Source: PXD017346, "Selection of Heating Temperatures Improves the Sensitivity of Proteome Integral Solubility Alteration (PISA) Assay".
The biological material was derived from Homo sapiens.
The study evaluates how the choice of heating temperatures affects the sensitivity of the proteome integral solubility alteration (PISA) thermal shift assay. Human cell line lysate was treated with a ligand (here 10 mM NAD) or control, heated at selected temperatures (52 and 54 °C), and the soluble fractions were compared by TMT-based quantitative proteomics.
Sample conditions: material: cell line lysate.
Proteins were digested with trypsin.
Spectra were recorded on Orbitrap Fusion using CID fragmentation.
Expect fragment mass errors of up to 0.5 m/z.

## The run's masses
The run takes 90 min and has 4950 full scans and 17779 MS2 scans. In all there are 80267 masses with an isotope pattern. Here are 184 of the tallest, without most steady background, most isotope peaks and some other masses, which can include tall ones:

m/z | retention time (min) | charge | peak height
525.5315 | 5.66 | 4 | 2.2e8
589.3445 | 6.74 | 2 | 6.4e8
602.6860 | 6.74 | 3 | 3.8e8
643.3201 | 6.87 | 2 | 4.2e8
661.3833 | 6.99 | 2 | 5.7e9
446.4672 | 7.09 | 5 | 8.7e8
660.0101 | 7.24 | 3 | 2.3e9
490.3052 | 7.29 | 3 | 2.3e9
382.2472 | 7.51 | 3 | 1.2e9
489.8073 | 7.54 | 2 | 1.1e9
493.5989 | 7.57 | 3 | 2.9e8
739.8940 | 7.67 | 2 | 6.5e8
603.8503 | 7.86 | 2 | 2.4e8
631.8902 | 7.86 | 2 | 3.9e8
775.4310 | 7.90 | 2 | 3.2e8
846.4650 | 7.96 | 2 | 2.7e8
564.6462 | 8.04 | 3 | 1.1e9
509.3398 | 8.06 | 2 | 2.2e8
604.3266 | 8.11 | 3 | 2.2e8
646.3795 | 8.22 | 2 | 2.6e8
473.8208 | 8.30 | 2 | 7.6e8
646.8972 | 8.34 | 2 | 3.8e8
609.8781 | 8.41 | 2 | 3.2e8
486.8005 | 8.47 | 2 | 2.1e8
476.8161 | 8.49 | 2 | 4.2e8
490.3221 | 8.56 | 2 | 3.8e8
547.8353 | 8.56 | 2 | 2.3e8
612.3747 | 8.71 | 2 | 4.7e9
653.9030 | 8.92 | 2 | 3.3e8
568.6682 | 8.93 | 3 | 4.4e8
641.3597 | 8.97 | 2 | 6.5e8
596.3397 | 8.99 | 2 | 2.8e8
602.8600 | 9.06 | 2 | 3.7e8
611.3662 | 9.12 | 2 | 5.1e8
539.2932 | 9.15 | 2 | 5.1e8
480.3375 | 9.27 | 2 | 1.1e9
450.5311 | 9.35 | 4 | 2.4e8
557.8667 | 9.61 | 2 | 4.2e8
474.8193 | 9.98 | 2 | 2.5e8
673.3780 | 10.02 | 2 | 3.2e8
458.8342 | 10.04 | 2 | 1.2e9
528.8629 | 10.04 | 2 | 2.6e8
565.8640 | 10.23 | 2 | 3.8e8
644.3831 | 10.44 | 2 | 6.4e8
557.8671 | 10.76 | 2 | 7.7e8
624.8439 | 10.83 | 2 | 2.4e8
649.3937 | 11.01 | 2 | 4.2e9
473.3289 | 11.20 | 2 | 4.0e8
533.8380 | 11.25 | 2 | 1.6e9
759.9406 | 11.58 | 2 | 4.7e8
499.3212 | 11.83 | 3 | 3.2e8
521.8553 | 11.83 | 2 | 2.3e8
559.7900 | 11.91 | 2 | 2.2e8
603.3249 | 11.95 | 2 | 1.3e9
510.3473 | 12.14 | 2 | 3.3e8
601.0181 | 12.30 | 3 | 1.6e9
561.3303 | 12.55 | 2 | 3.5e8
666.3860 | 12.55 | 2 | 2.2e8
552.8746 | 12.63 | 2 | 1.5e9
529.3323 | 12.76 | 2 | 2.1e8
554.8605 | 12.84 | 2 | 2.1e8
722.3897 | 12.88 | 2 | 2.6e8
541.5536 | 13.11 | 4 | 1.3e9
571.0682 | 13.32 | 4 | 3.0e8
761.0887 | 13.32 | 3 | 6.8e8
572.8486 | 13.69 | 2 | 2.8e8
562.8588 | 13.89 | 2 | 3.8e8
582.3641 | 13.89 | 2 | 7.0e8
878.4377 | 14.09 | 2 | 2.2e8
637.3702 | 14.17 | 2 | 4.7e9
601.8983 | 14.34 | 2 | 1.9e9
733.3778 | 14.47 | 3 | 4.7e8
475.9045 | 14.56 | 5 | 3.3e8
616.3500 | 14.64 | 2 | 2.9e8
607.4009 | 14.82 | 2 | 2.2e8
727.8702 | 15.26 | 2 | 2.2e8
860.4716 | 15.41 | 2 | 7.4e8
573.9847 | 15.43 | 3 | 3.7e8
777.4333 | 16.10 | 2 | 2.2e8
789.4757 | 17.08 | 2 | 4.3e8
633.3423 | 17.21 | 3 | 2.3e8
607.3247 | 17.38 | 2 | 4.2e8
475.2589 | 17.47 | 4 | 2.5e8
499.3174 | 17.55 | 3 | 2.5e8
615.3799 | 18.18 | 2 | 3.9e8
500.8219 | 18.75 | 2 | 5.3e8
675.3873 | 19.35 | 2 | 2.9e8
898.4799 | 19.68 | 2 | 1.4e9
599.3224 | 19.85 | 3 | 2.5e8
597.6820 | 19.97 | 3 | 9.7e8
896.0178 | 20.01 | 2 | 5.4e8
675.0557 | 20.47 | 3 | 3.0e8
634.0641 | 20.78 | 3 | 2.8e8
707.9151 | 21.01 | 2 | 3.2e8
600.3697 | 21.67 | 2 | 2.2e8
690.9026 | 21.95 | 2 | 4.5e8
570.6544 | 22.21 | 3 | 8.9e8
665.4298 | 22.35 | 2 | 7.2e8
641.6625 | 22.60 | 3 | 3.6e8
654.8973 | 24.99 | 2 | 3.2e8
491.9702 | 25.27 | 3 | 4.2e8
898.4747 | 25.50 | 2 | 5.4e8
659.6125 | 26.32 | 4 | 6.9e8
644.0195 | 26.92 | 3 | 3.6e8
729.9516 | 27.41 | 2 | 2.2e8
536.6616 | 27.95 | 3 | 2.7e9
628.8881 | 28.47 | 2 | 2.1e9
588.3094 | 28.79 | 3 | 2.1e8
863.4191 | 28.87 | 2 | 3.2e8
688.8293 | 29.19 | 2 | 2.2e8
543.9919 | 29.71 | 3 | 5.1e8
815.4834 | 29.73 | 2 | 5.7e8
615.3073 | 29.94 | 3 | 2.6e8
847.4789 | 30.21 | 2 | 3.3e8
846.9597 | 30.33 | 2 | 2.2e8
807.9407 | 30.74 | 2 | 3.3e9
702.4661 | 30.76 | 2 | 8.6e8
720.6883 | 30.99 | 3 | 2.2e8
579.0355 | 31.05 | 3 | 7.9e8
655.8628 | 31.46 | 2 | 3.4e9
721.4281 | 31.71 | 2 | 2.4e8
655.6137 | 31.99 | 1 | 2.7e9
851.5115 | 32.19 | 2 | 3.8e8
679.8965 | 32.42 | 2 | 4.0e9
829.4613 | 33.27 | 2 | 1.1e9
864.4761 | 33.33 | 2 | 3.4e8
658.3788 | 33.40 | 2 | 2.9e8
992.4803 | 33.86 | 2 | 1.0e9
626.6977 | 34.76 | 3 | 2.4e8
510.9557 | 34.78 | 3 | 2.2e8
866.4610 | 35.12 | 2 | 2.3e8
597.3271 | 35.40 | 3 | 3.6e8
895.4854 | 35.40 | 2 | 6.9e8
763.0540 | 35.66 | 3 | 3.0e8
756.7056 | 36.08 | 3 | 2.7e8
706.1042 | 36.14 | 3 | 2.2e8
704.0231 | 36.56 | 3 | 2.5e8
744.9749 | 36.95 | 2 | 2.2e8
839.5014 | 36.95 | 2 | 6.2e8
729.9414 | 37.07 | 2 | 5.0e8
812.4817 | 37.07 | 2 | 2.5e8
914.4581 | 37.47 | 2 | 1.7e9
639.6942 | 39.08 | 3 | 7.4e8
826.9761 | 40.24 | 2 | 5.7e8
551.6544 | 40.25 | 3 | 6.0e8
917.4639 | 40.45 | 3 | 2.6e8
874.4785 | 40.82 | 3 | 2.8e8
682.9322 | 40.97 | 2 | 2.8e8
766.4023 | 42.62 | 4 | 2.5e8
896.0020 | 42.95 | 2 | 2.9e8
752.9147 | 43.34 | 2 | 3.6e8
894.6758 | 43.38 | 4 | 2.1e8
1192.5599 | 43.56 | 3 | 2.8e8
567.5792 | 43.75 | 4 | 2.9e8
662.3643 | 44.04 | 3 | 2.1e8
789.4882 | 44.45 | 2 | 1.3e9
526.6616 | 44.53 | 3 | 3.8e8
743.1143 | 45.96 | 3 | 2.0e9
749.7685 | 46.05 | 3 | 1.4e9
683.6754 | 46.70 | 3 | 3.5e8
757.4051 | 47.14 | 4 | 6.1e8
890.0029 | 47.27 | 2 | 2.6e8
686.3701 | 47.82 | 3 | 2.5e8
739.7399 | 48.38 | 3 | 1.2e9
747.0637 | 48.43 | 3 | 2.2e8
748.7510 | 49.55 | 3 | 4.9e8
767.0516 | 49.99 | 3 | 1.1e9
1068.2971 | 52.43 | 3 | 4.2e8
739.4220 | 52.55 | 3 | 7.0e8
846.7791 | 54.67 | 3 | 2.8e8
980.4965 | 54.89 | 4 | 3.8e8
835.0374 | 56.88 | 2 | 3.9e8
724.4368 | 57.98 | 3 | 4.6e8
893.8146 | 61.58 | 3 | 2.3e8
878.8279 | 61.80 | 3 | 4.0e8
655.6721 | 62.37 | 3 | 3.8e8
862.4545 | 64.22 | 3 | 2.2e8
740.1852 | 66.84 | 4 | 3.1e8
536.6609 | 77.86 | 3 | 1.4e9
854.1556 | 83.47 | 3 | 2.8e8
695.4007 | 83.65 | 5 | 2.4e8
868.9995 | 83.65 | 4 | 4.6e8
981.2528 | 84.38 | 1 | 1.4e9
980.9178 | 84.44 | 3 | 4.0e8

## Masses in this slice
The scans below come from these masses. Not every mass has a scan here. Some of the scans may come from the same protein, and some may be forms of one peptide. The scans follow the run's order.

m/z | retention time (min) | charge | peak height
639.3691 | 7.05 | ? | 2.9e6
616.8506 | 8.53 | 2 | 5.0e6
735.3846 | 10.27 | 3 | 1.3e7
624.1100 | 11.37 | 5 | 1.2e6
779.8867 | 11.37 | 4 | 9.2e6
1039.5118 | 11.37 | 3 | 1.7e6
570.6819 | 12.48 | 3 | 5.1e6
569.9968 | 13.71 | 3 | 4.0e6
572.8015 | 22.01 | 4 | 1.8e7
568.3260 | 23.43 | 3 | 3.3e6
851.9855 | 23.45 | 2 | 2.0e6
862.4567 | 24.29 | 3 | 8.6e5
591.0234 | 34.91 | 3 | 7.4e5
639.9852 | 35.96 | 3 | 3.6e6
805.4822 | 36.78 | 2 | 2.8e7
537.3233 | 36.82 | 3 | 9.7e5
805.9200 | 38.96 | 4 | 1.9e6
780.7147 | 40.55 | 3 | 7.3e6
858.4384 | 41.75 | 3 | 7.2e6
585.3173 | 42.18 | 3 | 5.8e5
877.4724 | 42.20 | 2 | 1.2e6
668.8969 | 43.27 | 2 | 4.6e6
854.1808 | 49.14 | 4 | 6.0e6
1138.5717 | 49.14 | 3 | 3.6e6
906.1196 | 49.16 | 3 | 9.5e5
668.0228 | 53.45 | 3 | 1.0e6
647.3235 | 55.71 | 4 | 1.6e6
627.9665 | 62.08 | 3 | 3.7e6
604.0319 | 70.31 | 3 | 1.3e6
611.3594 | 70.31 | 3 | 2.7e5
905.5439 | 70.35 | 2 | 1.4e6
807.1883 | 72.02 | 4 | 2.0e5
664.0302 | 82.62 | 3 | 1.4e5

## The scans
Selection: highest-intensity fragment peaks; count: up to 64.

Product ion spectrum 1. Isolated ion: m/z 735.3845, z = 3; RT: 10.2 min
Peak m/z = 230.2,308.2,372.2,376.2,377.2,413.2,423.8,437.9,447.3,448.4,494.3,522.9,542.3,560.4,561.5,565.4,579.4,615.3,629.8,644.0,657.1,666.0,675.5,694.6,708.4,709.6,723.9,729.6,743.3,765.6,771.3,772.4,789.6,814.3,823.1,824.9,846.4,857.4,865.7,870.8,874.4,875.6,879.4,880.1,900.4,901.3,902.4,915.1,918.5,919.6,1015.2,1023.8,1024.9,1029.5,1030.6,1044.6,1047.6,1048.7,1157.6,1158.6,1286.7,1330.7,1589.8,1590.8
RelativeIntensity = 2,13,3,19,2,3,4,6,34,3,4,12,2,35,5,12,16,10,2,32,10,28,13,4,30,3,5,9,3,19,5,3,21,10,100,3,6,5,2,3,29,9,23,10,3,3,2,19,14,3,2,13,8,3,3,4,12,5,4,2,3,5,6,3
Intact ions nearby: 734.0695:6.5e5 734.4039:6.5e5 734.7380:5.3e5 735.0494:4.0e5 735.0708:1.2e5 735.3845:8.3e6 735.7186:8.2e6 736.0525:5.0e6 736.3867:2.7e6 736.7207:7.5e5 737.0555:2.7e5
What it could be:
- (+229.16)-RGGDAGMP(+15.99)GIEENDLAK(+229.16) [98%]
From: Protein GOLM2 (GOLM2, Q6P4E1)
Peak assignments: 376.2 is y1 +K(+229.16), 447.3 is y2 +A, 560.4 is y3 +L, 675.5 is y4 +D, 789.6 is y5 +N, 918.5 is y6 +E, 1047.6 is y7 +E, 1330.7 is y10 +P(+15.99)GI, 666.0 is y10++, 1589.8 is y13 +AGM, 615.3 is b4, 308.2 is b4++, 743.3 is b6 +AG, 372.2 is b6++, 874.4 is b7 +M, 437.9 is b7++, 494.3 is b8++ +P(+15.99), 1044.6 is b9 +G, 522.9 is b9++, 1157.6 is b10 +I, 579.4 is b10++, 1286.7 is b11 +E, 644.0 is b11++, 708.4 is b12++ +E, 765.6 is b13++ +N, 823.1 is b14++ +D, 879.4 is b15++ +L, 915.1 is b16++ +A, 542.3 is y3-H2O, 900.4 is y6-H2O, 1029.5 is y7-H2O, 1030.6 is y7-NH3, 857.4 is b7-NH3, 846.4 is a7, 814.3 is b14-NH3++ or b14-H2O++, 729.6 is prec-H2O+++, 377.2 is y1 isotope, 448.4 is y2 isotope, 561.5 is y3 isotope, 875.6 is b7 isotope, 919.6 is y6 isotope, 1048.7 is y7 isotope, 1158.6 is b10 isotope, 1590.8 is y13 isotope

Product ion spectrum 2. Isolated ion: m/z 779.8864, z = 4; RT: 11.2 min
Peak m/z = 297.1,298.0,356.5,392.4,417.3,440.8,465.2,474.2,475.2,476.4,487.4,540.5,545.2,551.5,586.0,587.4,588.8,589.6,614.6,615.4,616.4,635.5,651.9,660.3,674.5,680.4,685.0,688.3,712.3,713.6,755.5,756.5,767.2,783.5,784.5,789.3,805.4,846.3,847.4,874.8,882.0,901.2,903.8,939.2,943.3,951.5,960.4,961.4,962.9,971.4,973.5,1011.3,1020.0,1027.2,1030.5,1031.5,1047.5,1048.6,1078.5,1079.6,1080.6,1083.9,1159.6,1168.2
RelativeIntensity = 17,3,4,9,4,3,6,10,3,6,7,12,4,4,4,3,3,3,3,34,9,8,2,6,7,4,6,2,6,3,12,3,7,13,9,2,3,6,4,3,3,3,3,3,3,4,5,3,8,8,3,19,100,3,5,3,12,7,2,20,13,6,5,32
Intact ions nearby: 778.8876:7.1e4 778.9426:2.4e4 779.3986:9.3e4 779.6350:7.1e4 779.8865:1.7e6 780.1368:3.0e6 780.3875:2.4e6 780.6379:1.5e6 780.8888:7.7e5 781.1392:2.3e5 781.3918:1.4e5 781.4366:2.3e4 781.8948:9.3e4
What it could be:
- (+229.16)-GSLQPAPAQPPGDPAAQASVSNGEDAGGGAGR [90%]
From: Ubiquitin domain-containing protein UBFD1 (UBFD1, O14562)
Peak assignments: 417.3 is y5, 474.2 is y6 +G, 545.2 is y7 +A, 660.3 is y8 +D, 789.3 is y9 +E, 846.3 is y10 +G, 960.4 is y11 +N, 1047.5 is y12 +S, 487.4 is b3 +(+229.16)-GSL, 615.4 is b4 +Q, 783.5 is b6 +PA, 392.4 is b6++, 951.5 is b8 +PA, 1079.6 is b9 +Q, 540.5 is b9++, 1030.5 is y12-NH3, 755.5 is a6, 475.2 is y6 isotope, 616.4 is b4 isotope, 847.4 is y10 isotope, 961.4 is y11 isotope, 1031.5 is y12-NH3 isotope, 1048.6 is y12 isotope, 1080.6 is b9 isotope

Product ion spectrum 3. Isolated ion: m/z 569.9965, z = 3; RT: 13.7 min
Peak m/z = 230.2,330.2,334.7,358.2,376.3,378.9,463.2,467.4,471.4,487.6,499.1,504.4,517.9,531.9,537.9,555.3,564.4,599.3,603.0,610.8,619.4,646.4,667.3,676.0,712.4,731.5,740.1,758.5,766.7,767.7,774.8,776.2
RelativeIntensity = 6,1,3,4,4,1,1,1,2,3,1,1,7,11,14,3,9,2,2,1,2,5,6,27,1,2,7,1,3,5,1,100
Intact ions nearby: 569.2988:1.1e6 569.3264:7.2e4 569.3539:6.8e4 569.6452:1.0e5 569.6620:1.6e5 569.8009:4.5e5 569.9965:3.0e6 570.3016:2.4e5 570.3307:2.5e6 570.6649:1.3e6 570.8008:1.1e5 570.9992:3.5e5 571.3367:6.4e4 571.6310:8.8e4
What it could be:
- (+229.16)-QLQLAQEAAQK(+229.16) + a sodium ion in place of a proton (+21.982 Da) (site open) [90%]
From: Plectin (PLEC, Q15149)
Peak assignments: 376.3 is y1 +K(+229.16), 646.4 is y4 +AAQ, 555.3 is y8++, 619.4 is y9++ +Q, 676.0 is y10++ +L, 358.2 is b1 +(+229.16)-Q, 531.9 is b7++, 603.0 is b9++ +AA, 564.4 is prec-H2O+++

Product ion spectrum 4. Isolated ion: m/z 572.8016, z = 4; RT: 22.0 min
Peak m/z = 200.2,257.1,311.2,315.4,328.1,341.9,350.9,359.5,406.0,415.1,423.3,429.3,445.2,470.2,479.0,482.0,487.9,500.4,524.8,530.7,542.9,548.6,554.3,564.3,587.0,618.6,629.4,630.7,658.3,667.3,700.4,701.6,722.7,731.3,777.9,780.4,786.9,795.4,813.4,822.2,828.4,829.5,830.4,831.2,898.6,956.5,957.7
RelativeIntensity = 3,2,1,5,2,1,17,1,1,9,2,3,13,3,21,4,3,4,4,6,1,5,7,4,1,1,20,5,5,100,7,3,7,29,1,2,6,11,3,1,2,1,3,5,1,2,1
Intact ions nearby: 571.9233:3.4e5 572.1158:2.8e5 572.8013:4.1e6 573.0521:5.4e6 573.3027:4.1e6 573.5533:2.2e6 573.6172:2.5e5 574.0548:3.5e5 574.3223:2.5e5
What it could be:
- (+229.16)-AQAEAQQPTFDALRDELR [90%]
From: Plectin (PLEC, Q15149)
Peak assignments: 667.3 is y11++, 445.2 is y11+++, 731.3 is y12++ +Q, 795.4 is y13++ +Q, 830.4 is y14++ +A, 429.3 is b2 +(+229.16)-AQ, 500.4 is b3 +A, 629.4 is b4 +E, 700.4 is b5 +A, 350.9 is b5++, 828.4 is b6 +Q, 415.1 is b6++, 956.5 is b7 +Q, 479.0 is b7++, 701.6 is b5 isotope, 829.5 is b6 isotope, 957.7 is b7 isotope

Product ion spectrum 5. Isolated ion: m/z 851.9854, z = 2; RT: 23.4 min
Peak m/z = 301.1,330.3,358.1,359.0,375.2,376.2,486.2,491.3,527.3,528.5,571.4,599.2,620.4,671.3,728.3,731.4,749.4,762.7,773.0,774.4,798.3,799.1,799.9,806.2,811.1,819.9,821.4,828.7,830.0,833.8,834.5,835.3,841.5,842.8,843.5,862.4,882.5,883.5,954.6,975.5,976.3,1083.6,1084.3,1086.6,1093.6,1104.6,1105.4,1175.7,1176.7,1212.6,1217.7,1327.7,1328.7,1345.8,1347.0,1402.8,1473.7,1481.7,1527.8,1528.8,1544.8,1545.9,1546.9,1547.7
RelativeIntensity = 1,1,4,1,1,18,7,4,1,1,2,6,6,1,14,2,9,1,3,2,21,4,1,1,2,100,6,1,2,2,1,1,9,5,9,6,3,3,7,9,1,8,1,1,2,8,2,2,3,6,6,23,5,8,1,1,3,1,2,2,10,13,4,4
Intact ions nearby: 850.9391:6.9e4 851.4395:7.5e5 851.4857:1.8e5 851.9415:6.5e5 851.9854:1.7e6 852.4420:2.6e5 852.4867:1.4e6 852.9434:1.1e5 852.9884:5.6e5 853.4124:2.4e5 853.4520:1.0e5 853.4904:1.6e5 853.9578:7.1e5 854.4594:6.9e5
What it could be:
- (+229.16)-QQLELLEEDK(+229.16) [99%]
From: Shootin-1 (SHTN1, A0MZ66)
Peak assignments: 376.2 is y1 +K(+229.16), 491.3 is y2 +D, 620.4 is y3 +E, 749.4 is y4 +E, 862.4 is y5 +L, 975.5 is y6 +L, 1104.6 is y7 +E, 1217.7 is y8 +L, 1345.8 is y9 +Q, 358.1 is b1 +(+229.16)-Q, 486.2 is b2 +Q, 599.2 is b3 +L, 728.3 is b4 +E, 841.5 is b5 +L, 954.6 is b6 +L, 1083.6 is b7 +E, 1212.6 is b8 +E, 1327.7 is b9 +D, 1105.4 is y7 isotope, 1347.0 is y9 isotope

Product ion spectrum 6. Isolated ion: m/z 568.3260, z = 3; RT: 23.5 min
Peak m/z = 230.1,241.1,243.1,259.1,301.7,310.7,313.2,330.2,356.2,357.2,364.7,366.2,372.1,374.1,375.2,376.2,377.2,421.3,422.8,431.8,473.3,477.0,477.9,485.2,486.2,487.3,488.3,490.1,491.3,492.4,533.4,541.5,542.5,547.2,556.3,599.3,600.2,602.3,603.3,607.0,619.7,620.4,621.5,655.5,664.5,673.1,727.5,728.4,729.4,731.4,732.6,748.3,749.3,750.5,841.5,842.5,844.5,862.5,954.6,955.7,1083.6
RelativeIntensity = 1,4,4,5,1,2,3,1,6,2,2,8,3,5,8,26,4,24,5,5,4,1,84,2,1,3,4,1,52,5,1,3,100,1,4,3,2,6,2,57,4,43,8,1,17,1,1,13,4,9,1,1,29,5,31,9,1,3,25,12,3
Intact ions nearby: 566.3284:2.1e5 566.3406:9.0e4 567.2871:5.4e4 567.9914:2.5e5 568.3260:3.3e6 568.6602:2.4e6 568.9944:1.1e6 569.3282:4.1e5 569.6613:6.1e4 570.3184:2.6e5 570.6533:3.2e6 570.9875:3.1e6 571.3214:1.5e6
The same neutral mass as scan 5, at another charge and at about the same time. Recurring here: that scan's b5, b6, b7, y1, y2, y3, y4 and y5.
What it could be:
- (+229.16)-QQLELLEEDK(+229.16) [99%]
From: Shootin-1 (SHTN1, A0MZ66)
Peak assignments: 376.2 is y1 +K(+229.16), 491.3 is y2 +D, 620.4 is y3 +E, 749.3 is y4 +E, 375.2 is y4++, 862.5 is y5 +L, 431.8 is y5++, 488.3 is y6++ +L, 599.3 is b3 +(+229.16)-QQL, 728.4 is b4 +E, 841.5 is b5 +L, 421.3 is b5++, 954.6 is b6 +L, 477.9 is b6++, 1083.6 is b7 +E, 542.5 is b7++, 607.0 is b8++ +E, 473.3 is y2-H2O, 602.3 is y3-H2O, 731.4 is y4-H2O, 422.8 is y5-H2O++, 664.5 is b9++ or y9-H2O++, 377.2 is y1 isotope, 492.4 is y2 isotope, 603.3 is y3-H2O isotope, 621.5 is y3 isotope, 729.4 is b4 isotope, 732.6 is y4-H2O isotope, 750.5 is y4 isotope, 842.5 is b5 isotope, 955.7 is b6 isotope

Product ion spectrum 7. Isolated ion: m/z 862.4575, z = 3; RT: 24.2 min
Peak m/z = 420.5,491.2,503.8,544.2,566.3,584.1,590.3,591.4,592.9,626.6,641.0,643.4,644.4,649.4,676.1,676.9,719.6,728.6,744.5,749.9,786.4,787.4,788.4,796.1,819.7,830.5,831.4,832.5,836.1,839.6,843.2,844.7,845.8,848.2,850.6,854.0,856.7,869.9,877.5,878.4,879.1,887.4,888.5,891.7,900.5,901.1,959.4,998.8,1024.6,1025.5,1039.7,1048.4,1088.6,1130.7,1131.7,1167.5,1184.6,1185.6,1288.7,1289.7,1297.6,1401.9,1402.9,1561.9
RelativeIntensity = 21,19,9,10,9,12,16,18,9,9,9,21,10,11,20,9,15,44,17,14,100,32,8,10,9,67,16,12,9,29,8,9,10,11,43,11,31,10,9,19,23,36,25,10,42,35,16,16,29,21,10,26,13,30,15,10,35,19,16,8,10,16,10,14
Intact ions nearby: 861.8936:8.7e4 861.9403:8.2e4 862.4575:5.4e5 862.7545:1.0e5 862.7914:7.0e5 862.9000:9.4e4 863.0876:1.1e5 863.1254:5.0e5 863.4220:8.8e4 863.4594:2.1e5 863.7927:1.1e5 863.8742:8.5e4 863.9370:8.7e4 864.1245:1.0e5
What it could be:
- (+229.16)-SNIVTIGTDSAIC(+57.02)HTPVVAGTSR [99%]
From: Extracellular matrix organizing protein FRAS1 (FRAS1, Q86XX4)
Peak assignments: 491.2 is y5, 590.3 is y6 +V, 786.4 is y8 +PV, 887.4 is y9 +T, 1024.6 is y10 +H, 1184.6 is y11 +C(+57.02), 592.9 is y11++, 1297.6 is y12 +I, 649.4 is y12++, 728.6 is y14++ +SA, 643.4 is b4, 744.5 is b5 +T, 1130.7 is b9, 1288.7 is b11 +SA, 1401.9 is b12 +I, 1561.9 is b13 +C(+57.02), 900.5 is b15++ +HT, 998.8 is b17++ +PV, 1048.4 is b18++ +V, 839.6 is b6-H2O, 891.7 is b15-H2O++, 856.7 is prec-H2O+++, 644.4 is b4 isotope, 787.4 is y8 isotope, 888.5 is y9 isotope, 1025.5 is y10 isotope, 1131.7 is b9 isotope, 1185.6 is y11 isotope, 1289.7 is b11 isotope, 1402.9 is b12 isotope

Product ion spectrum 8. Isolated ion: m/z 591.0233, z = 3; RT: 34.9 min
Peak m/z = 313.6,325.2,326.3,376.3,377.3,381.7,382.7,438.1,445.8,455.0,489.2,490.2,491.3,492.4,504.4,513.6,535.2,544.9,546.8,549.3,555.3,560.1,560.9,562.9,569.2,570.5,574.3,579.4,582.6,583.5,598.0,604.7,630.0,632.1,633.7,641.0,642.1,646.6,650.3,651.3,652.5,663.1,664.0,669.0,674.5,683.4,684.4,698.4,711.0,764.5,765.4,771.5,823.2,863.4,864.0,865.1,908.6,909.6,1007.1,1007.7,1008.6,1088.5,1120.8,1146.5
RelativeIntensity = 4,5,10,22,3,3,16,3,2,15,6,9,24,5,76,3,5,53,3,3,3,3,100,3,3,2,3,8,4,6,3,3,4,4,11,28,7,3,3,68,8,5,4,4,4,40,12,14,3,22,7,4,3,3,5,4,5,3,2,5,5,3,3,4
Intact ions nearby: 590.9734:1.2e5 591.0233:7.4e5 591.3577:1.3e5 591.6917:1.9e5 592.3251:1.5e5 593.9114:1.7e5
What it could be:
- (+229.16)-VLLQPQVLC(+57.02)DK(+229.16) [99%]
From: Focadhesin (FOCAD, Q5VW36)
Peak assignments: 376.3 is y1 +K(+229.16), 491.3 is y2 +D, 651.3 is y3 +C(+57.02), 326.3 is y3++, 764.5 is y4 +L, 382.7 is y4++, 544.9 is y7++ +PQV, 555.3 is b3 +(+229.16)-VLL, 683.4 is b4 +Q, 908.6 is b6 +PQ, 455.0 is b6++, 1007.7 is b7 +V, 504.4 is b7++, 1120.8 is b8 +L, 560.9 is b8++, 641.0 is b9++ +C(+57.02), 698.4 is b10++ +D, 377.3 is y1 isotope, 492.4 is y2 isotope, 652.5 is y3 isotope, 684.4 is b4 isotope, 765.4 is y4 isotope, 909.6 is b6 isotope

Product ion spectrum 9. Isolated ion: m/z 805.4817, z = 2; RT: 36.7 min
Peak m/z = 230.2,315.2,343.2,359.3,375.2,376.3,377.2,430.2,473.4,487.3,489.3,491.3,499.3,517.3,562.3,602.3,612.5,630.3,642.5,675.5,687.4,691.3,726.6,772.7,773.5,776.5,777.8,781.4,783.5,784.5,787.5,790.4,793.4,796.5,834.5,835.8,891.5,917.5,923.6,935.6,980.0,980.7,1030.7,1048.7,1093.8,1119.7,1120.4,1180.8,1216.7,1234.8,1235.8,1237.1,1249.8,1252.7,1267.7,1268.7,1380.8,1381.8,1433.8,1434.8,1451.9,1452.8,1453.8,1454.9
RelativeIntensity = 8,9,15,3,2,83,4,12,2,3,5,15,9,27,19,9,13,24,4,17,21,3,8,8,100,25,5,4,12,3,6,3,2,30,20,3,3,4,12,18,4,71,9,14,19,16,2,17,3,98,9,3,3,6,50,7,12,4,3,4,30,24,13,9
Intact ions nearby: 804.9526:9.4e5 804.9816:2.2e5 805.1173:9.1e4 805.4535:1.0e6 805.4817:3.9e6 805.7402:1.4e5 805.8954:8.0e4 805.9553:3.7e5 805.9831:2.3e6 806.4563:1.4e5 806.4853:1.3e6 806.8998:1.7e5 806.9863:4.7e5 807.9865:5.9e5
What it could be:
- (+229.16)-ISSIGFTLADK(+229.16) [99%]
From: Complex I intermediate-associated protein 30, mitochondrial (NDUFAF1, Q9Y375)
Peak assignments: 376.3 is y1 +K(+229.16), 491.3 is y2 +D, 562.3 is y3 +A, 675.5 is y4 +L, 776.5 is y5 +T, 923.6 is y6 +F, 980.7 is y7 +G, 1093.8 is y8 +I, 1180.8 is y9 +S, 1267.7 is y10 +S, 343.2 is b1 +(+229.16)-I, 430.2 is b2 +S, 517.3 is b3 +S, 630.3 is b4 +I, 687.4 is b5 +G, 834.5 is b6 +F, 935.6 is b7 +T, 1048.7 is b8 +L, 1119.7 is b9 +A, 1234.8 is b10 +D, 359.3 is y1-NH3, 473.4 is y2-H2O, 1249.8 is y10-H2O, 499.3 is b3-H2O, 612.5 is b4-H2O, 917.5 is b7-H2O, 1030.7 is b8-H2O, 1216.7 is b10-H2O, 315.2 is a1, 489.3 is a3, 602.3 is a4, 796.5 is prec-H2O++, 377.2 is y1 isotope, 1235.8 is b10 isotope, 1268.7 is y10 isotope

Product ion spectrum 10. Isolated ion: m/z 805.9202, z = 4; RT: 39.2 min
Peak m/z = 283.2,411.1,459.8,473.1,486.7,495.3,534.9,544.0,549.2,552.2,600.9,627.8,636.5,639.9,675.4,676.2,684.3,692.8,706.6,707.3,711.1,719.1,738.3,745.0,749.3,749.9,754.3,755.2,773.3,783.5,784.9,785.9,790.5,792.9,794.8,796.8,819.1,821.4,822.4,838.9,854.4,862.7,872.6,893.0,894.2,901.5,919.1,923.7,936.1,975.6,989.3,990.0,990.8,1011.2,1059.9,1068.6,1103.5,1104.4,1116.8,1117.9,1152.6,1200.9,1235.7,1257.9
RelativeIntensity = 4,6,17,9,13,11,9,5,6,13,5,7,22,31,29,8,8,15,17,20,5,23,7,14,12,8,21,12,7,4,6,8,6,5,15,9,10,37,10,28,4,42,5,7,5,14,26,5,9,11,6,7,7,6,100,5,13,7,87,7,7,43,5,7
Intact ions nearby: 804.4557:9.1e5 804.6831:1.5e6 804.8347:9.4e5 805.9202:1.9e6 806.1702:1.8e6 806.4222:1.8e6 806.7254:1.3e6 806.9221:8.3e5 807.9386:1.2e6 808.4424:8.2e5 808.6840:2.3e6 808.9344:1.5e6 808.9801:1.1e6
What it could be:
- (+229.16)-TAFSANPANPAILSEASAPIPHDGNLYPR [99%]
From: Syntenin-1 (SDCBP, O00560)
Peak assignments: 534.9 is y9++, 639.9 is y11++ +PI, 675.4 is y12++ +A, 754.3 is y14++ +AS, 819.1 is y15++ +E, 919.1 is y17++ +LS, 975.6 is y18++ +I, 1011.2 is y19++ +A, 1059.9 is y20++ +P, 745.0 is y21+++ +N, 1200.9 is y23++ +PA, 1257.9 is y24++ +N, 838.9 is y24+++, 549.2 is b3 +(+229.16)-TAF, 707.3 is b5 +SA, 821.4 is b6 +N, 459.8 is b7++ +P, 989.3 is b8 +A, 495.3 is b8++, 1103.5 is b9 +N, 692.8 is b12++ +PAI, 792.9 is b14++ +LS, 893.0 is b16++ +EA, 901.5 is b7-NH3, 636.5 is b4 or b11++, 719.1 is y13++ or y6, 862.7 is y16++ or y25+++, 1116.8 is y21++ or b21-H2O++, 822.4 is b6 isotope, 1104.4 is b9 isotope

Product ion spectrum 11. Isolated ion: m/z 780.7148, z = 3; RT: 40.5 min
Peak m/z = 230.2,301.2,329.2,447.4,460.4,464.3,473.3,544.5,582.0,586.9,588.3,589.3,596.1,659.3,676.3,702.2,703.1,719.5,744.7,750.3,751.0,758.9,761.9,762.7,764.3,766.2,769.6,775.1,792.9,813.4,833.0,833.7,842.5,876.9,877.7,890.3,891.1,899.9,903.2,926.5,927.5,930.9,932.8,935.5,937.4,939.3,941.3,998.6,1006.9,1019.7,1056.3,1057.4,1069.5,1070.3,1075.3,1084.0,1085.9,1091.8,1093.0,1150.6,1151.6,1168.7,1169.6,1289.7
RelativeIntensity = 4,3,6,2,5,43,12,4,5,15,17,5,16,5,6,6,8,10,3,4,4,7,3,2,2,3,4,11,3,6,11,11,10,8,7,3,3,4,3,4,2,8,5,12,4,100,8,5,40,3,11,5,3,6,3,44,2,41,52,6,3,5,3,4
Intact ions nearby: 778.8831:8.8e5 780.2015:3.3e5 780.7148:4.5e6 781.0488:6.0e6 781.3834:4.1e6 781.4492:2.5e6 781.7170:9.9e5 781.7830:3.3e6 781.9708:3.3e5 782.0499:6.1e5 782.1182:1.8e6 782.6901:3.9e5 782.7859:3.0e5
What it could be: unidentified

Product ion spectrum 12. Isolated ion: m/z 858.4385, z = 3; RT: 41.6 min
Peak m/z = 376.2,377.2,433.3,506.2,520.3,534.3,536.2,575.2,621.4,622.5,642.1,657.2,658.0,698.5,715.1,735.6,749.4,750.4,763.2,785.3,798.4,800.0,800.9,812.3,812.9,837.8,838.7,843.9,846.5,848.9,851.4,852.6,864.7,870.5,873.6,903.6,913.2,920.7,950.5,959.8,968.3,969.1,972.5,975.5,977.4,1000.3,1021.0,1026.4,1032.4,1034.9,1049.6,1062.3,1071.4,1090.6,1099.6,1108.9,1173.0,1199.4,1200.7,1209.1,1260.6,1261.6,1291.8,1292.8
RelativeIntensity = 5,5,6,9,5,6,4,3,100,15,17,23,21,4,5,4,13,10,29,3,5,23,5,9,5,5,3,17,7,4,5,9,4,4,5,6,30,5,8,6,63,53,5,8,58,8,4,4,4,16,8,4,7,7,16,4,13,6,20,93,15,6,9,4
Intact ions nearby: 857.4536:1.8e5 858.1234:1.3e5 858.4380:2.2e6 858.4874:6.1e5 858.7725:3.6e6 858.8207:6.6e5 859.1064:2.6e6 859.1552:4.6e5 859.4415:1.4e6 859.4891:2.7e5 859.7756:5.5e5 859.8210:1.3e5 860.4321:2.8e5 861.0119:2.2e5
What it could be:
- (+229.16)-FEDQPEGIDLEVVTESTGK(+229.16), carrying a sodium ion in place of a proton (+21.982 Da) at an undetermined site [90%]
From: Transcription elongation factor SPT5 (SUPT5H, O00267)
Peak assignments: 376.2 is y1 +K(+229.16), 433.3 is y2 +G, 534.3 is y3 +T, 621.4 is y4 +S, 851.4 is y6 +TE, 950.5 is y7 +V, 1049.6 is y8 +V, 1200.7 is y9 +E(+21.98), 657.2 is y10++ +L, 715.1 is y11++ +D, 800.0 is y13++ +GI, 913.2 is y15++ +PE, 1034.9 is y17++ +DQ, 377.2 is b1 +(+229.16)-F, 506.2 is b2 +E, 749.4 is b4 +DQ, 846.5 is b5 +P, 975.5 is b6 +E, 1032.4 is b7 +G, 1260.6 is b9 +ID, 812.3 is b12++ +LE(+21.98)V, 968.3 is b15-H2O++ or y16-H2O++, 977.4 is y16++ or b15++, 852.6 is prec-H2O+++, 622.5 is y4 isotope, 1261.6 is b9 isotope

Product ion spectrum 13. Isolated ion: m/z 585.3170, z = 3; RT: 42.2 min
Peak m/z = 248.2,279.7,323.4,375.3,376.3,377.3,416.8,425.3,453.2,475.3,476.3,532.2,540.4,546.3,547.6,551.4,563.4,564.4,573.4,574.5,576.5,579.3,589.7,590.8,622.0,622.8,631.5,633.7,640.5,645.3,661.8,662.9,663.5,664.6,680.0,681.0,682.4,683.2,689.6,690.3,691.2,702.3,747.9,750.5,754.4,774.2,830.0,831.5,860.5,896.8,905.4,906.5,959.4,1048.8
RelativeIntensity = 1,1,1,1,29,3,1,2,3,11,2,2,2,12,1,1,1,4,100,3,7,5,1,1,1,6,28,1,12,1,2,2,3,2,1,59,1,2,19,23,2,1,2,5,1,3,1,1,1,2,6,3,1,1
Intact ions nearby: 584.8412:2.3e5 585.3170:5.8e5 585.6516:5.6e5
What it could be:
- (+229.16)-NMADLMWSTVK(+229.16) [99%]
From: Ubiquitin carboxyl-terminal hydrolase 34 (USP34, Q70CQ2)
Peak assignments: 376.3 is y1 +K(+229.16), 576.5 is y3 +TV, 663.5 is y4 +S, 905.4 is b6, 453.2 is b6++, 690.3 is b10++, 681.0 is b10-H2O++, 475.3 is y2 or b2, 546.3 is b3 or b7++, 631.5 is b9-H2O++ or y9-H2O++, 640.5 is y9++ or b9++, 579.3 is prec-H2O+++, 377.3 is y1 isotope, 664.6 is y4 isotope, 906.5 is b6 isotope

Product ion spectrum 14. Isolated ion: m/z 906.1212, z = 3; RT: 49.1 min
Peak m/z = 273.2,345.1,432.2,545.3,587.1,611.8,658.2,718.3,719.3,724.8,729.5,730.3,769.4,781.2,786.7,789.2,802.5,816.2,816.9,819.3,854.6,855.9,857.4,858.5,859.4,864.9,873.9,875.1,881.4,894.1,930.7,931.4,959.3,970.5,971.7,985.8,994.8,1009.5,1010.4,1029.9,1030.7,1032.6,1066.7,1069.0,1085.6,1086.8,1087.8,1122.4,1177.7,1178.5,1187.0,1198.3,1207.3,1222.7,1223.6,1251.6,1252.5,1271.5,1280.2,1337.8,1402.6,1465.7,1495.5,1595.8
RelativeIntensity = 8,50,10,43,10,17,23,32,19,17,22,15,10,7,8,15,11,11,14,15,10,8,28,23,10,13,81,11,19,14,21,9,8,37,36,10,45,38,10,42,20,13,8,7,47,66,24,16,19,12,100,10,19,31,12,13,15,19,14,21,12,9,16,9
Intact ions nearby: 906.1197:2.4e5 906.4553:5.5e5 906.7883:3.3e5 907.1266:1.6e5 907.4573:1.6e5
What it could be:
- (+229.16)-N(+0.98)ELMYQLEQDHDLQAILQER [98%]
From: ATP-dependent RNA helicase A (DHX9, Q08211)
Peak assignments: 432.2 is y3 +QER, 545.3 is y4 +L, 273.2 is y4++, 658.2 is y5 +I, 729.5 is y6 +A, 857.4 is y7 +Q, 970.5 is y8 +L, 1085.6 is y9 +D, 1222.7 is y10 +H, 611.8 is y10++, 1337.8 is y11 +D, 1465.7 is y12 +Q, 854.6 is y14++ +LE, 1187.0 is y19++, 345.1 is b1 +(+229.16)-N(+0.98), 718.3 is b4 +ELM, 881.4 is b5 +Y, 1009.5 is b6 +Q, 1251.6 is b8 +LE, 816.2 is b11++ +QDH, 873.9 is b12++ +D, 930.7 is b13++ +L, 994.8 is b14++ +Q, 1029.9 is b15++ +A, 1086.8 is b16++ +I, 1207.3 is b18++ +LQ, 1271.5 is b19++ +E, 1177.7 is y19-H2O++, 864.9 is b12-H2O++, 1198.3 is b18-H2O++, 1122.4 is y18++ or b7, 719.3 is b4 isotope, 1010.4 is b6 isotope, 1223.6 is y10 isotope

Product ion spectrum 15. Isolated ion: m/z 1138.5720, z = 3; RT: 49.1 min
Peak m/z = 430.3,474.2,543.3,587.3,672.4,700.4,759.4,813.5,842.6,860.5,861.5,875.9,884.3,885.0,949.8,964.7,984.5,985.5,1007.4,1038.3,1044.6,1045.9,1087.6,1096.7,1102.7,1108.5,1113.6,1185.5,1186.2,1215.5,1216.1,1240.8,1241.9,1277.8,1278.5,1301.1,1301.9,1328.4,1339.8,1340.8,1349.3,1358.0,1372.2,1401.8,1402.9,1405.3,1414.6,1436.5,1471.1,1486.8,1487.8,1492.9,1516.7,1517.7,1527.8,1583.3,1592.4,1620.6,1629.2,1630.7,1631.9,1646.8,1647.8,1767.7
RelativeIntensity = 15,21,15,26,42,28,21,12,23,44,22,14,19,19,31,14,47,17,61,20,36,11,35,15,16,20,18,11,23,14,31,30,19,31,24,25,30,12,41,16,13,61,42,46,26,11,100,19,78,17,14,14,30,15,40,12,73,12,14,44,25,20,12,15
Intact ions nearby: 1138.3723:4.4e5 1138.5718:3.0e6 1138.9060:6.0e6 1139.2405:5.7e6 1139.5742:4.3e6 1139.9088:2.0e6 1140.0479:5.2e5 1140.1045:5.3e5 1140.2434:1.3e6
What it could be:
- (+229.16)-SLLESTPSPVVFC(+57.02)HNDC(+57.02)QEGNILLLEGR [99%]
From: Choline kinase alpha (CHKA, P35790)
Peak assignments: 474.2 is y4, 587.3 is y5 +L, 700.4 is y6 +L, 813.5 is y7 +I, 984.5 is y9 +GN, 1113.6 is y10 +E, 1401.8 is y12 +C(+57.02)Q, 1516.7 is y13 +D, 1630.7 is y14 +N, 1767.7 is y15 +H, 884.3 is y15++, 964.7 is y16++ +C(+57.02), 1038.3 is y17++ +F, 1087.6 is y18++ +V, 1185.5 is y20++ +PV, 1277.8 is y22++ +PS, 1328.4 is y23++ +T, 1436.5 is y25++ +ES, 1492.9 is y26++ +L, 430.3 is b2 +(+229.16)-SL, 543.3 is b3 +L, 672.4 is b4 +E, 759.4 is b5 +S, 860.5 is b6 +T, 1044.6 is b8 +PS, 1240.8 is b10 +PV, 1339.8 is b11 +V, 1486.8 is b12 +F, 1646.8 is b13 +C(+57.02), 949.8 is b15++ +HN, 1007.4 is b16++ +D, 1215.5 is b19++ +C(+57.02)QE, 1301.1 is b21++ +GN, 1358.0 is b22++ +I, 1414.6 is b23++ +L, 1471.1 is b24++ +L, 1620.6 is b27++ +LEG, 842.6 is b6-H2O, 1405.3 is b23-H2O++, 875.9 is y15-NH3++ or y15-H2O++, 861.5 is b6 isotope, 985.5 is y9 isotope, 1241.9 is b10 isotope, 1340.8 is b11 isotope, 1402.9 is y12 isotope, 1487.8 is b12 isotope, 1517.7 is y13 isotope, 1631.9 is y14 isotope, 1647.8 is b13 isotope

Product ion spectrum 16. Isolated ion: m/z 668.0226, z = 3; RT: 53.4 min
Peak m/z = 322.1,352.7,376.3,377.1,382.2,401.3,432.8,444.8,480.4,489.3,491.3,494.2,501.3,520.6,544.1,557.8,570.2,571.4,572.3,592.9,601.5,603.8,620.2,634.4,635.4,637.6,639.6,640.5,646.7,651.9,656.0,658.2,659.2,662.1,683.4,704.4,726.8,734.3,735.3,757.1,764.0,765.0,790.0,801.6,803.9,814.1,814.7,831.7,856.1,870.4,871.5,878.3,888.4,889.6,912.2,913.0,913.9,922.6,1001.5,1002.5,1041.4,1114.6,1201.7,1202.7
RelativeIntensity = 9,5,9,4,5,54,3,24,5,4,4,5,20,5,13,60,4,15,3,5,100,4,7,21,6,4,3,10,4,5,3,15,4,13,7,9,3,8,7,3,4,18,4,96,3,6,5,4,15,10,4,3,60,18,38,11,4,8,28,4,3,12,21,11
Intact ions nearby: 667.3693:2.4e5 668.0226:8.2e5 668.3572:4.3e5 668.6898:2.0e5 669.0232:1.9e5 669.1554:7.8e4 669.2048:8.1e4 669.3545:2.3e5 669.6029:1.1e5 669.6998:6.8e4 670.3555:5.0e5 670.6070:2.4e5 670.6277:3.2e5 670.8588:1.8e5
What it could be:
- (+229.16)-DILSPDMISPPLGDFR [99%]
From: Cdc42 effector protein 3 (CDC42EP3, Q9UKI2)
Peak assignments: 322.1 is y2 +FR, 494.2 is y4 +GD, 704.4 is y6 +PL, 352.7 is y6++, 801.6 is y7 +P, 401.3 is y7++, 888.4 is y8 +S, 444.8 is y8++, 501.3 is y9++ +I, 571.4 is b3 +(+229.16)-DIL, 870.4 is b6 +SPD, 1114.6 is b8 +MI, 557.8 is b8++, 1201.7 is b9 +S, 601.5 is b9++, 1001.5 is b7 or y9, 662.1 is prec-H2O+++, 572.3 is b3 isotope, 871.5 is b6 isotope, 889.6 is y8 isotope, 1202.7 is b9 isotope

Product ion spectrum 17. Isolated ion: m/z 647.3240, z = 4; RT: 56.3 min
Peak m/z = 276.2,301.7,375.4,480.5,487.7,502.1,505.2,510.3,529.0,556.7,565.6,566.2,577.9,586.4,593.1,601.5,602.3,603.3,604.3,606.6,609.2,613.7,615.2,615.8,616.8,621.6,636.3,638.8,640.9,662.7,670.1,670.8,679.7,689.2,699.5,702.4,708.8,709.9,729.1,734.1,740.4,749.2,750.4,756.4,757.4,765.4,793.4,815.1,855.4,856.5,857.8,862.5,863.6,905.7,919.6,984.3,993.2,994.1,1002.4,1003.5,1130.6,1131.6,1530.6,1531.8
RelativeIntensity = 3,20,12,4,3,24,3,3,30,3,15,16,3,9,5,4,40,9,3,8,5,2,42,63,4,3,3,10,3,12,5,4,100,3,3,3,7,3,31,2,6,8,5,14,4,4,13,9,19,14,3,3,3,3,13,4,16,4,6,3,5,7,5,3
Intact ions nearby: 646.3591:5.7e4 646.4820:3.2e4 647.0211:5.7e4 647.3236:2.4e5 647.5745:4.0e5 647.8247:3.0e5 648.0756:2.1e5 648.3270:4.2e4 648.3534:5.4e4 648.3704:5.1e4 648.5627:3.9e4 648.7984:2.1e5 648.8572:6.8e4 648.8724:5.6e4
What it could be:
- (+229.16)-TVYFDFQVGEDPPLFPSENR [99%]
From: Transmembrane emp24 domain-containing protein 7 (TMED7, Q9Y3B3) (or a close relative)
Peak assignments: 505.2 is y4, 602.3 is y5 +P, 301.7 is y5++, 749.2 is y6 +F, 375.4 is y6++, 862.5 is y7 +L, 529.0 is y9++ +PP, 586.4 is y10++ +D, 679.7 is y12++ +GE, 729.1 is y13++ +V, 793.4 is y14++ +Q, 593.1 is b3 +(+229.16)-TVY, 740.4 is b4 +F, 855.4 is b5 +D, 1002.4 is b6 +F, 502.1 is b6++, 1130.6 is b7 +Q, 615.2 is b8++ +V, 1530.6 is b11 +GED, 919.6 is b14++ +PPL, 993.2 is b15++ +F, 603.3 is y5 isotope, 750.4 is y6 isotope, 1003.5 is b6 isotope, 1531.8 is b11 isotope

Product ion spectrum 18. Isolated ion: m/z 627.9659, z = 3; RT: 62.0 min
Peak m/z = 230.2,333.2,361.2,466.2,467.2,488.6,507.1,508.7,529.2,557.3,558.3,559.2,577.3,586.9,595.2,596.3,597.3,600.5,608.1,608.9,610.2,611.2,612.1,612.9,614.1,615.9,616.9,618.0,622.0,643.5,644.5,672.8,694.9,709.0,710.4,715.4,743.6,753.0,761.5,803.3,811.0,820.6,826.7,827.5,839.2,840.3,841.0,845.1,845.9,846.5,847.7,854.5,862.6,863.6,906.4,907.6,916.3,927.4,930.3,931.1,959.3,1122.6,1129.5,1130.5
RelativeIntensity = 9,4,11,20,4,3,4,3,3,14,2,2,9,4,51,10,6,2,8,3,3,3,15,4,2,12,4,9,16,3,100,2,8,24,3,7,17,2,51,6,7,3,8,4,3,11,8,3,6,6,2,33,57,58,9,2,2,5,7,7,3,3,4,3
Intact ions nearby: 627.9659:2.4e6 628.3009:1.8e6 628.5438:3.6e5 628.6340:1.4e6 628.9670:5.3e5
What it could be:
- (+229.16)-MPVWYIMDEFGSR plus a sodium ion in place of a proton (+21.982 Da), site not determined [90%]
From: Tubulin--tyrosine ligase-like protein 12 (TTLL12, Q14166)
Peak assignments: 466.2 is y4, 595.2 is y5 +E, 761.5 is y12++, 361.2 is b1 +(+229.16)-M, 557.3 is b3 +PV, 906.4 is b5 +WY, 644.5 is b8++ +IMD(+21.98), 709.0 is b9++ +E, 811.0 is b11++ +FG, 854.5 is b12++ +S, 333.2 is a1, 529.2 is a3, 622.0 is prec-H2O+++, 467.2 is y4 isotope, 558.3 is b3 isotope, 596.3 is y5 isotope, 907.6 is b5 isotope

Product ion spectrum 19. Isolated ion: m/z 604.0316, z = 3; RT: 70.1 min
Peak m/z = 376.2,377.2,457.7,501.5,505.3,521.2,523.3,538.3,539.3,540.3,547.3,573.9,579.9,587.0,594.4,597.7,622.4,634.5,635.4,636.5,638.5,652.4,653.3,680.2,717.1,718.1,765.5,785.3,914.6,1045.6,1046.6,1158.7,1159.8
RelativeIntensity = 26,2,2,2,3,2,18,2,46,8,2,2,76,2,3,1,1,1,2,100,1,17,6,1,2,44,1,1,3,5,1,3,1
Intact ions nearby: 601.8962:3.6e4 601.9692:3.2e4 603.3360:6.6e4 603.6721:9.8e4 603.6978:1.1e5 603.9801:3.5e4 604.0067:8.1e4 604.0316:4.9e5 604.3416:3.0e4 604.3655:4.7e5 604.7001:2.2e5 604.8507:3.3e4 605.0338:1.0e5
What it could be:
- (+229.16)-LLSIEEMLIYK(+229.16) [99%]
From: Fucose-1-phosphate guanylyltransferase (FPGT, O14772)
Peak assignments: 376.2 is y1 +K(+229.16), 539.3 is y2 +Y, 652.4 is y3 +I, 914.6 is b6, 1045.6 is b7 +M, 523.3 is b7++, 1158.7 is b8 +L, 579.9 is b8++, 636.5 is b9++ +I, 718.1 is b10++ +Y, 635.4 is y3-NH3, 377.2 is y1 isotope, 540.3 is y2 isotope, 653.3 is y3 isotope, 1046.6 is b7 isotope, 1159.8 is b8 isotope

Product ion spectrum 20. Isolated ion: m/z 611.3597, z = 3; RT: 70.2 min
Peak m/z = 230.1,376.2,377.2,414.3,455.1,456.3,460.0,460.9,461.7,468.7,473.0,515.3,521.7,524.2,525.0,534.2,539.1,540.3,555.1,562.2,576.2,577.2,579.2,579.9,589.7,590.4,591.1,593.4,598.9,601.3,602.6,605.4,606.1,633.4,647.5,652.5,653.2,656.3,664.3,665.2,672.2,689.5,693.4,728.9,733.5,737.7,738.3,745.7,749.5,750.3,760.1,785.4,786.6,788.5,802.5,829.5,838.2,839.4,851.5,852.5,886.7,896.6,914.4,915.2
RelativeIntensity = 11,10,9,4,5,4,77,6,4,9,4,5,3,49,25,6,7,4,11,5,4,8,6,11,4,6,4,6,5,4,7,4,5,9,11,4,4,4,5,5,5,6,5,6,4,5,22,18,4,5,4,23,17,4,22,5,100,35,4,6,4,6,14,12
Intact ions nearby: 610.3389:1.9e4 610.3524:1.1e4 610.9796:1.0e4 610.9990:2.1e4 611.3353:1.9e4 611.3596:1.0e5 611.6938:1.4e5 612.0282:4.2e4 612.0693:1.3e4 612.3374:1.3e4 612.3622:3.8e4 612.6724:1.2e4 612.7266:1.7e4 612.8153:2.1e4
What it could be: not identified

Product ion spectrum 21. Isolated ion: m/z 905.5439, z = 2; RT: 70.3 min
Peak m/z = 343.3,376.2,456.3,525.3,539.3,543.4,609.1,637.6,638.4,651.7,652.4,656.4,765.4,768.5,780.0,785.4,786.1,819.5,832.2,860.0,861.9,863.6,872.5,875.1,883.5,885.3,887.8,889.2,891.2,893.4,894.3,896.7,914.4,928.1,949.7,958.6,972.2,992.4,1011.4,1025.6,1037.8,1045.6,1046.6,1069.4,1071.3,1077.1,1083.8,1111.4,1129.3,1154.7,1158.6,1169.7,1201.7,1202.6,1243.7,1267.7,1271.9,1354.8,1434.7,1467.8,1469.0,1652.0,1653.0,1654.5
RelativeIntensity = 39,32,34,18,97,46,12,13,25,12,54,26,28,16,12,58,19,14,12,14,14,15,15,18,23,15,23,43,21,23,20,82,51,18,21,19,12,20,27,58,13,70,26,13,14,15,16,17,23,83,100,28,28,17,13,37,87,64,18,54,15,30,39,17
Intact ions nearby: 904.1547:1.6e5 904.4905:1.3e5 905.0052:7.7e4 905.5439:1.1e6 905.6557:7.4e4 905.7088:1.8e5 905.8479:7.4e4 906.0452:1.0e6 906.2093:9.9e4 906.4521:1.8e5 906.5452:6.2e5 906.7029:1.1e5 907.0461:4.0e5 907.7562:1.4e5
The same neutral mass as scan 19, at another charge and at about the same time. Recurring here: that scan's b6, b7, b8, y1, y2 and y3.
What it could be:
- (+229.16)-LLSIEEMLIYK(+229.16) [99%]
From: Fucose-1-phosphate guanylyltransferase (FPGT, O14772)
Peak assignments: 376.2 is y1 +K(+229.16), 539.3 is y2 +Y, 652.4 is y3 +I, 765.4 is y4 +L, 1025.6 is y6 +EM, 1154.7 is y7 +E, 1267.7 is y8 +I, 1354.8 is y9 +S, 1467.8 is y10 +L, 343.3 is b1 +(+229.16)-L, 456.3 is b2 +L, 543.4 is b3 +S, 656.4 is b4 +I, 785.4 is b5 +E, 914.4 is b6 +E, 1045.6 is b7 +M, 1158.6 is b8 +L, 1271.9 is b9 +I, 1434.7 is b10 +Y, 525.3 is b3-H2O, 638.4 is b4-H2O, 1046.6 is b7 isotope, 1469.0 is y10 isotope

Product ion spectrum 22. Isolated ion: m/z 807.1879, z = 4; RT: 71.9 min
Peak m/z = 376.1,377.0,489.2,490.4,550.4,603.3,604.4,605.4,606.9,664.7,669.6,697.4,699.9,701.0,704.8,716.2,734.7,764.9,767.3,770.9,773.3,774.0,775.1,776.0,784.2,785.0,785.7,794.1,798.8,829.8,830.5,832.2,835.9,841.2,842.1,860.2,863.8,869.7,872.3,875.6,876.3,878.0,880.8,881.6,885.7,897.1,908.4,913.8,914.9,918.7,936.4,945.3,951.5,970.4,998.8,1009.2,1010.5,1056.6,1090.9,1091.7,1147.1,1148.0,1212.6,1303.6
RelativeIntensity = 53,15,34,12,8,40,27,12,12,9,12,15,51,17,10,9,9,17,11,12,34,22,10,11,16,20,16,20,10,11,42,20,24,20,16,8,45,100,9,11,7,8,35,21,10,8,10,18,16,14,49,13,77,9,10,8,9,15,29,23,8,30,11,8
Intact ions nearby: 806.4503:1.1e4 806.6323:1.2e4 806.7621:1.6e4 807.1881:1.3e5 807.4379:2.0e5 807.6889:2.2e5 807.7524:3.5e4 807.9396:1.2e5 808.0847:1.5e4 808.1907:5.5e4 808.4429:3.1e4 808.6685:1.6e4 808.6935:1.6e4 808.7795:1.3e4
What it could be:
- (+229.16)-SGPLISDAELDAFLTEQYLQTTNIK(+229.16) [99%]
From: Zinc finger FYVE domain-containing protein 16 (ZFYVE16, Q7Z3T8)
Peak assignments: 376.1 is y1 +K(+229.16), 489.2 is y2 +I, 603.3 is y3 +N, 841.2 is y12++, 697.4 is b5, 970.4 is b8 +SDA, 550.4 is b9++ +E, 1212.6 is b10 +L, 699.9 is b12++ +DA, 773.3 is b13++ +F, 829.8 is b14++ +L, 880.8 is b15++ +T, 945.3 is b16++ +E, 1009.2 is b17++ +Q, 1090.9 is b18++ +Y, 1147.1 is b19++ +L, 784.2 is b6 or y11++, 377.0 is y1 isotope

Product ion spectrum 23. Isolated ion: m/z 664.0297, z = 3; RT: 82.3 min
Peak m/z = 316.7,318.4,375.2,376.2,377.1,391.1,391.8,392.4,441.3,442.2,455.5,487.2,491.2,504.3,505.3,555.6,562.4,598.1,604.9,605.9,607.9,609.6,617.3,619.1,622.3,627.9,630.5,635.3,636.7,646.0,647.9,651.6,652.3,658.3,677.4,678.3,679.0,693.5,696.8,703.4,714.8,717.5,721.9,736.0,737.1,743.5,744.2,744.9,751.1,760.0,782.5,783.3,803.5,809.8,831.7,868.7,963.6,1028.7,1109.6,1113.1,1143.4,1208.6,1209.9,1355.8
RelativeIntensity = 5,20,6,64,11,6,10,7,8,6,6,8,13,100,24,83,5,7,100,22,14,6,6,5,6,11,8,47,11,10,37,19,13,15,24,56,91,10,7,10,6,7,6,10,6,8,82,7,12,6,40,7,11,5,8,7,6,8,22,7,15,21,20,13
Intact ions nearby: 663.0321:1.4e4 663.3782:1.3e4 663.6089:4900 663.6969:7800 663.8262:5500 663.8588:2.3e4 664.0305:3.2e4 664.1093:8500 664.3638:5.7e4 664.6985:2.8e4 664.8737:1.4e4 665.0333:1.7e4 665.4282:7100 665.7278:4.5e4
What it could be:
- (+229.16)-EFLDDLFVFMQK(+229.16) [99%]
From: AT-rich interactive domain-containing protein 3B (ARID3B, Q8IVW6)
Peak assignments: 376.2 is y1 +K(+229.16), 504.3 is y2 +Q, 635.3 is y3 +M, 318.4 is y3++, 782.5 is y4 +F, 391.8 is y4++, 441.3 is y5++ +V, 1028.7 is y6 +F, 1109.6 is b7, 555.6 is b7++, 1208.6 is b8 +V, 604.9 is b8++, 1355.8 is b9 +F, 678.3 is b9++, 744.2 is b10++ +M, 487.2 is y2-NH3, 677.4 is y9-H2O++, 658.3 is prec-H2O+++, 377.1 is y1 isotope, 505.3 is y2 isotope, 783.3 is y4 isotope

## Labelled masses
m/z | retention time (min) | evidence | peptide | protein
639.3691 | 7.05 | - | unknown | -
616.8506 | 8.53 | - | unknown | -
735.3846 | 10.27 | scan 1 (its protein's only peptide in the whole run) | (+229.16)-RGGDAGMP(+15.99)GIEENDLAK(+229.16) | GOLM2 (rests on one peptide)
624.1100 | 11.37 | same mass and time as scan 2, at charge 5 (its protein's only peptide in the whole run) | (+229.16)-GSLQPAPAQPPGDPAAQASVSNGEDAGGGAGR | UBFD1 (rests on one peptide)
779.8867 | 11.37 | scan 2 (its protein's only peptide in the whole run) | (+229.16)-GSLQPAPAQPPGDPAAQASVSNGEDAGGGAGR | UBFD1 (rests on one peptide)
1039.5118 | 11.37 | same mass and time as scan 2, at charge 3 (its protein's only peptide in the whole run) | (+229.16)-GSLQPAPAQPPGDPAAQASVSNGEDAGGGAGR | UBFD1 (rests on one peptide)
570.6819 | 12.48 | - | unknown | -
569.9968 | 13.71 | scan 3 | (+229.16)-QLQLAQEAAQK(+229.16) and a sodium ion in place of a proton (+21.982 Da), position not fixed by the fragments | PLEC
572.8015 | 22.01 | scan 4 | (+229.16)-AQAEAQQPTFDALRDELR | PLEC
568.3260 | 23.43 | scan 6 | (+229.16)-QQLELLEEDK(+229.16) | SHTN1
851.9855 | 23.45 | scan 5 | (+229.16)-QQLELLEEDK(+229.16) | SHTN1
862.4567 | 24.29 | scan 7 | (+229.16)-SNIVTIGTDSAIC(+57.02)HTPVVAGTSR | FRAS1
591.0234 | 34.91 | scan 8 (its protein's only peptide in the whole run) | (+229.16)-VLLQPQVLC(+57.02)DK(+229.16) | FOCAD (rests on one peptide)
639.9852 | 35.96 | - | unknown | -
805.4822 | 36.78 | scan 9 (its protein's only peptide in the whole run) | (+229.16)-ISSIGFTLADK(+229.16) | NDUFAF1 (rests on one peptide)
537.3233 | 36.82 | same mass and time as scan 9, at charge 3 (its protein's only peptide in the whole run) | (+229.16)-ISSIGFTLADK(+229.16) | NDUFAF1 (rests on one peptide)
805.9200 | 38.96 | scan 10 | (+229.16)-TAFSANPANPAILSEASAPIPHDGNLYPR | SDCBP
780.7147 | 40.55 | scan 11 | unknown | -
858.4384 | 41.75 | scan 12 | (+229.16)-FEDQPEGIDLEVVTESTGK(+229.16) with a sodium ion in place of a proton (+21.982 Da) (unlocalised) | SUPT5H
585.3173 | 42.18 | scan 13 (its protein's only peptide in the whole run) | (+229.16)-NMADLMWSTVK(+229.16) | USP34 (rests on one peptide)
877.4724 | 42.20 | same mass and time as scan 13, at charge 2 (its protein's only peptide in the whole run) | (+229.16)-NMADLMWSTVK(+229.16) | USP34 (rests on one peptide)
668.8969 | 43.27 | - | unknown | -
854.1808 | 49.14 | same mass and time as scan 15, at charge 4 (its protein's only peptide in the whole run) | (+229.16)-SLLESTPSPVVFC(+57.02)HNDC(+57.02)QEGNILLLEGR | CHKA (rests on one peptide)
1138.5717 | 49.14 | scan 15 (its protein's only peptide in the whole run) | (+229.16)-SLLESTPSPVVFC(+57.02)HNDC(+57.02)QEGNILLLEGR | CHKA (rests on one peptide)
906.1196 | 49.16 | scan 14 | (+229.16)-N(+0.98)ELMYQLEQDHDLQAILQER | DHX9
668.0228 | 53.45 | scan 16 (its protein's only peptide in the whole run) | (+229.16)-DILSPDMISPPLGDFR | CDC42EP3 (rests on one peptide)
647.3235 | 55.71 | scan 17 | (+229.16)-TVYFDFQVGEDPPLFPSENR | TMED7 (or a close relative)
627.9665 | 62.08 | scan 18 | (+229.16)-MPVWYIMDEFGSR, carrying a sodium ion in place of a proton (+21.982 Da) at an undetermined site | TTLL12
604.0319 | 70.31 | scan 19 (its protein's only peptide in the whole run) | (+229.16)-LLSIEEMLIYK(+229.16) | FPGT (rests on one peptide)
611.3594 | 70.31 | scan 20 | unknown | -
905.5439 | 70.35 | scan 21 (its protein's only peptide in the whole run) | (+229.16)-LLSIEEMLIYK(+229.16) | FPGT (rests on one peptide)
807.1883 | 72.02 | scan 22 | (+229.16)-SGPLISDAELDAFLTEQYLQTTNIK(+229.16) | ZFYVE16
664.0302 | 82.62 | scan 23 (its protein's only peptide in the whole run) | (+229.16)-EFLDDLFVFMQK(+229.16) | ARID3B (rests on one peptide)

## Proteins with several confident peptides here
- Scans 3 and 4: 2 peptides of Plectin (PLEC, Q15149). These scans cover residues 1274-1291 and 2172-2182 of its 4684 residues.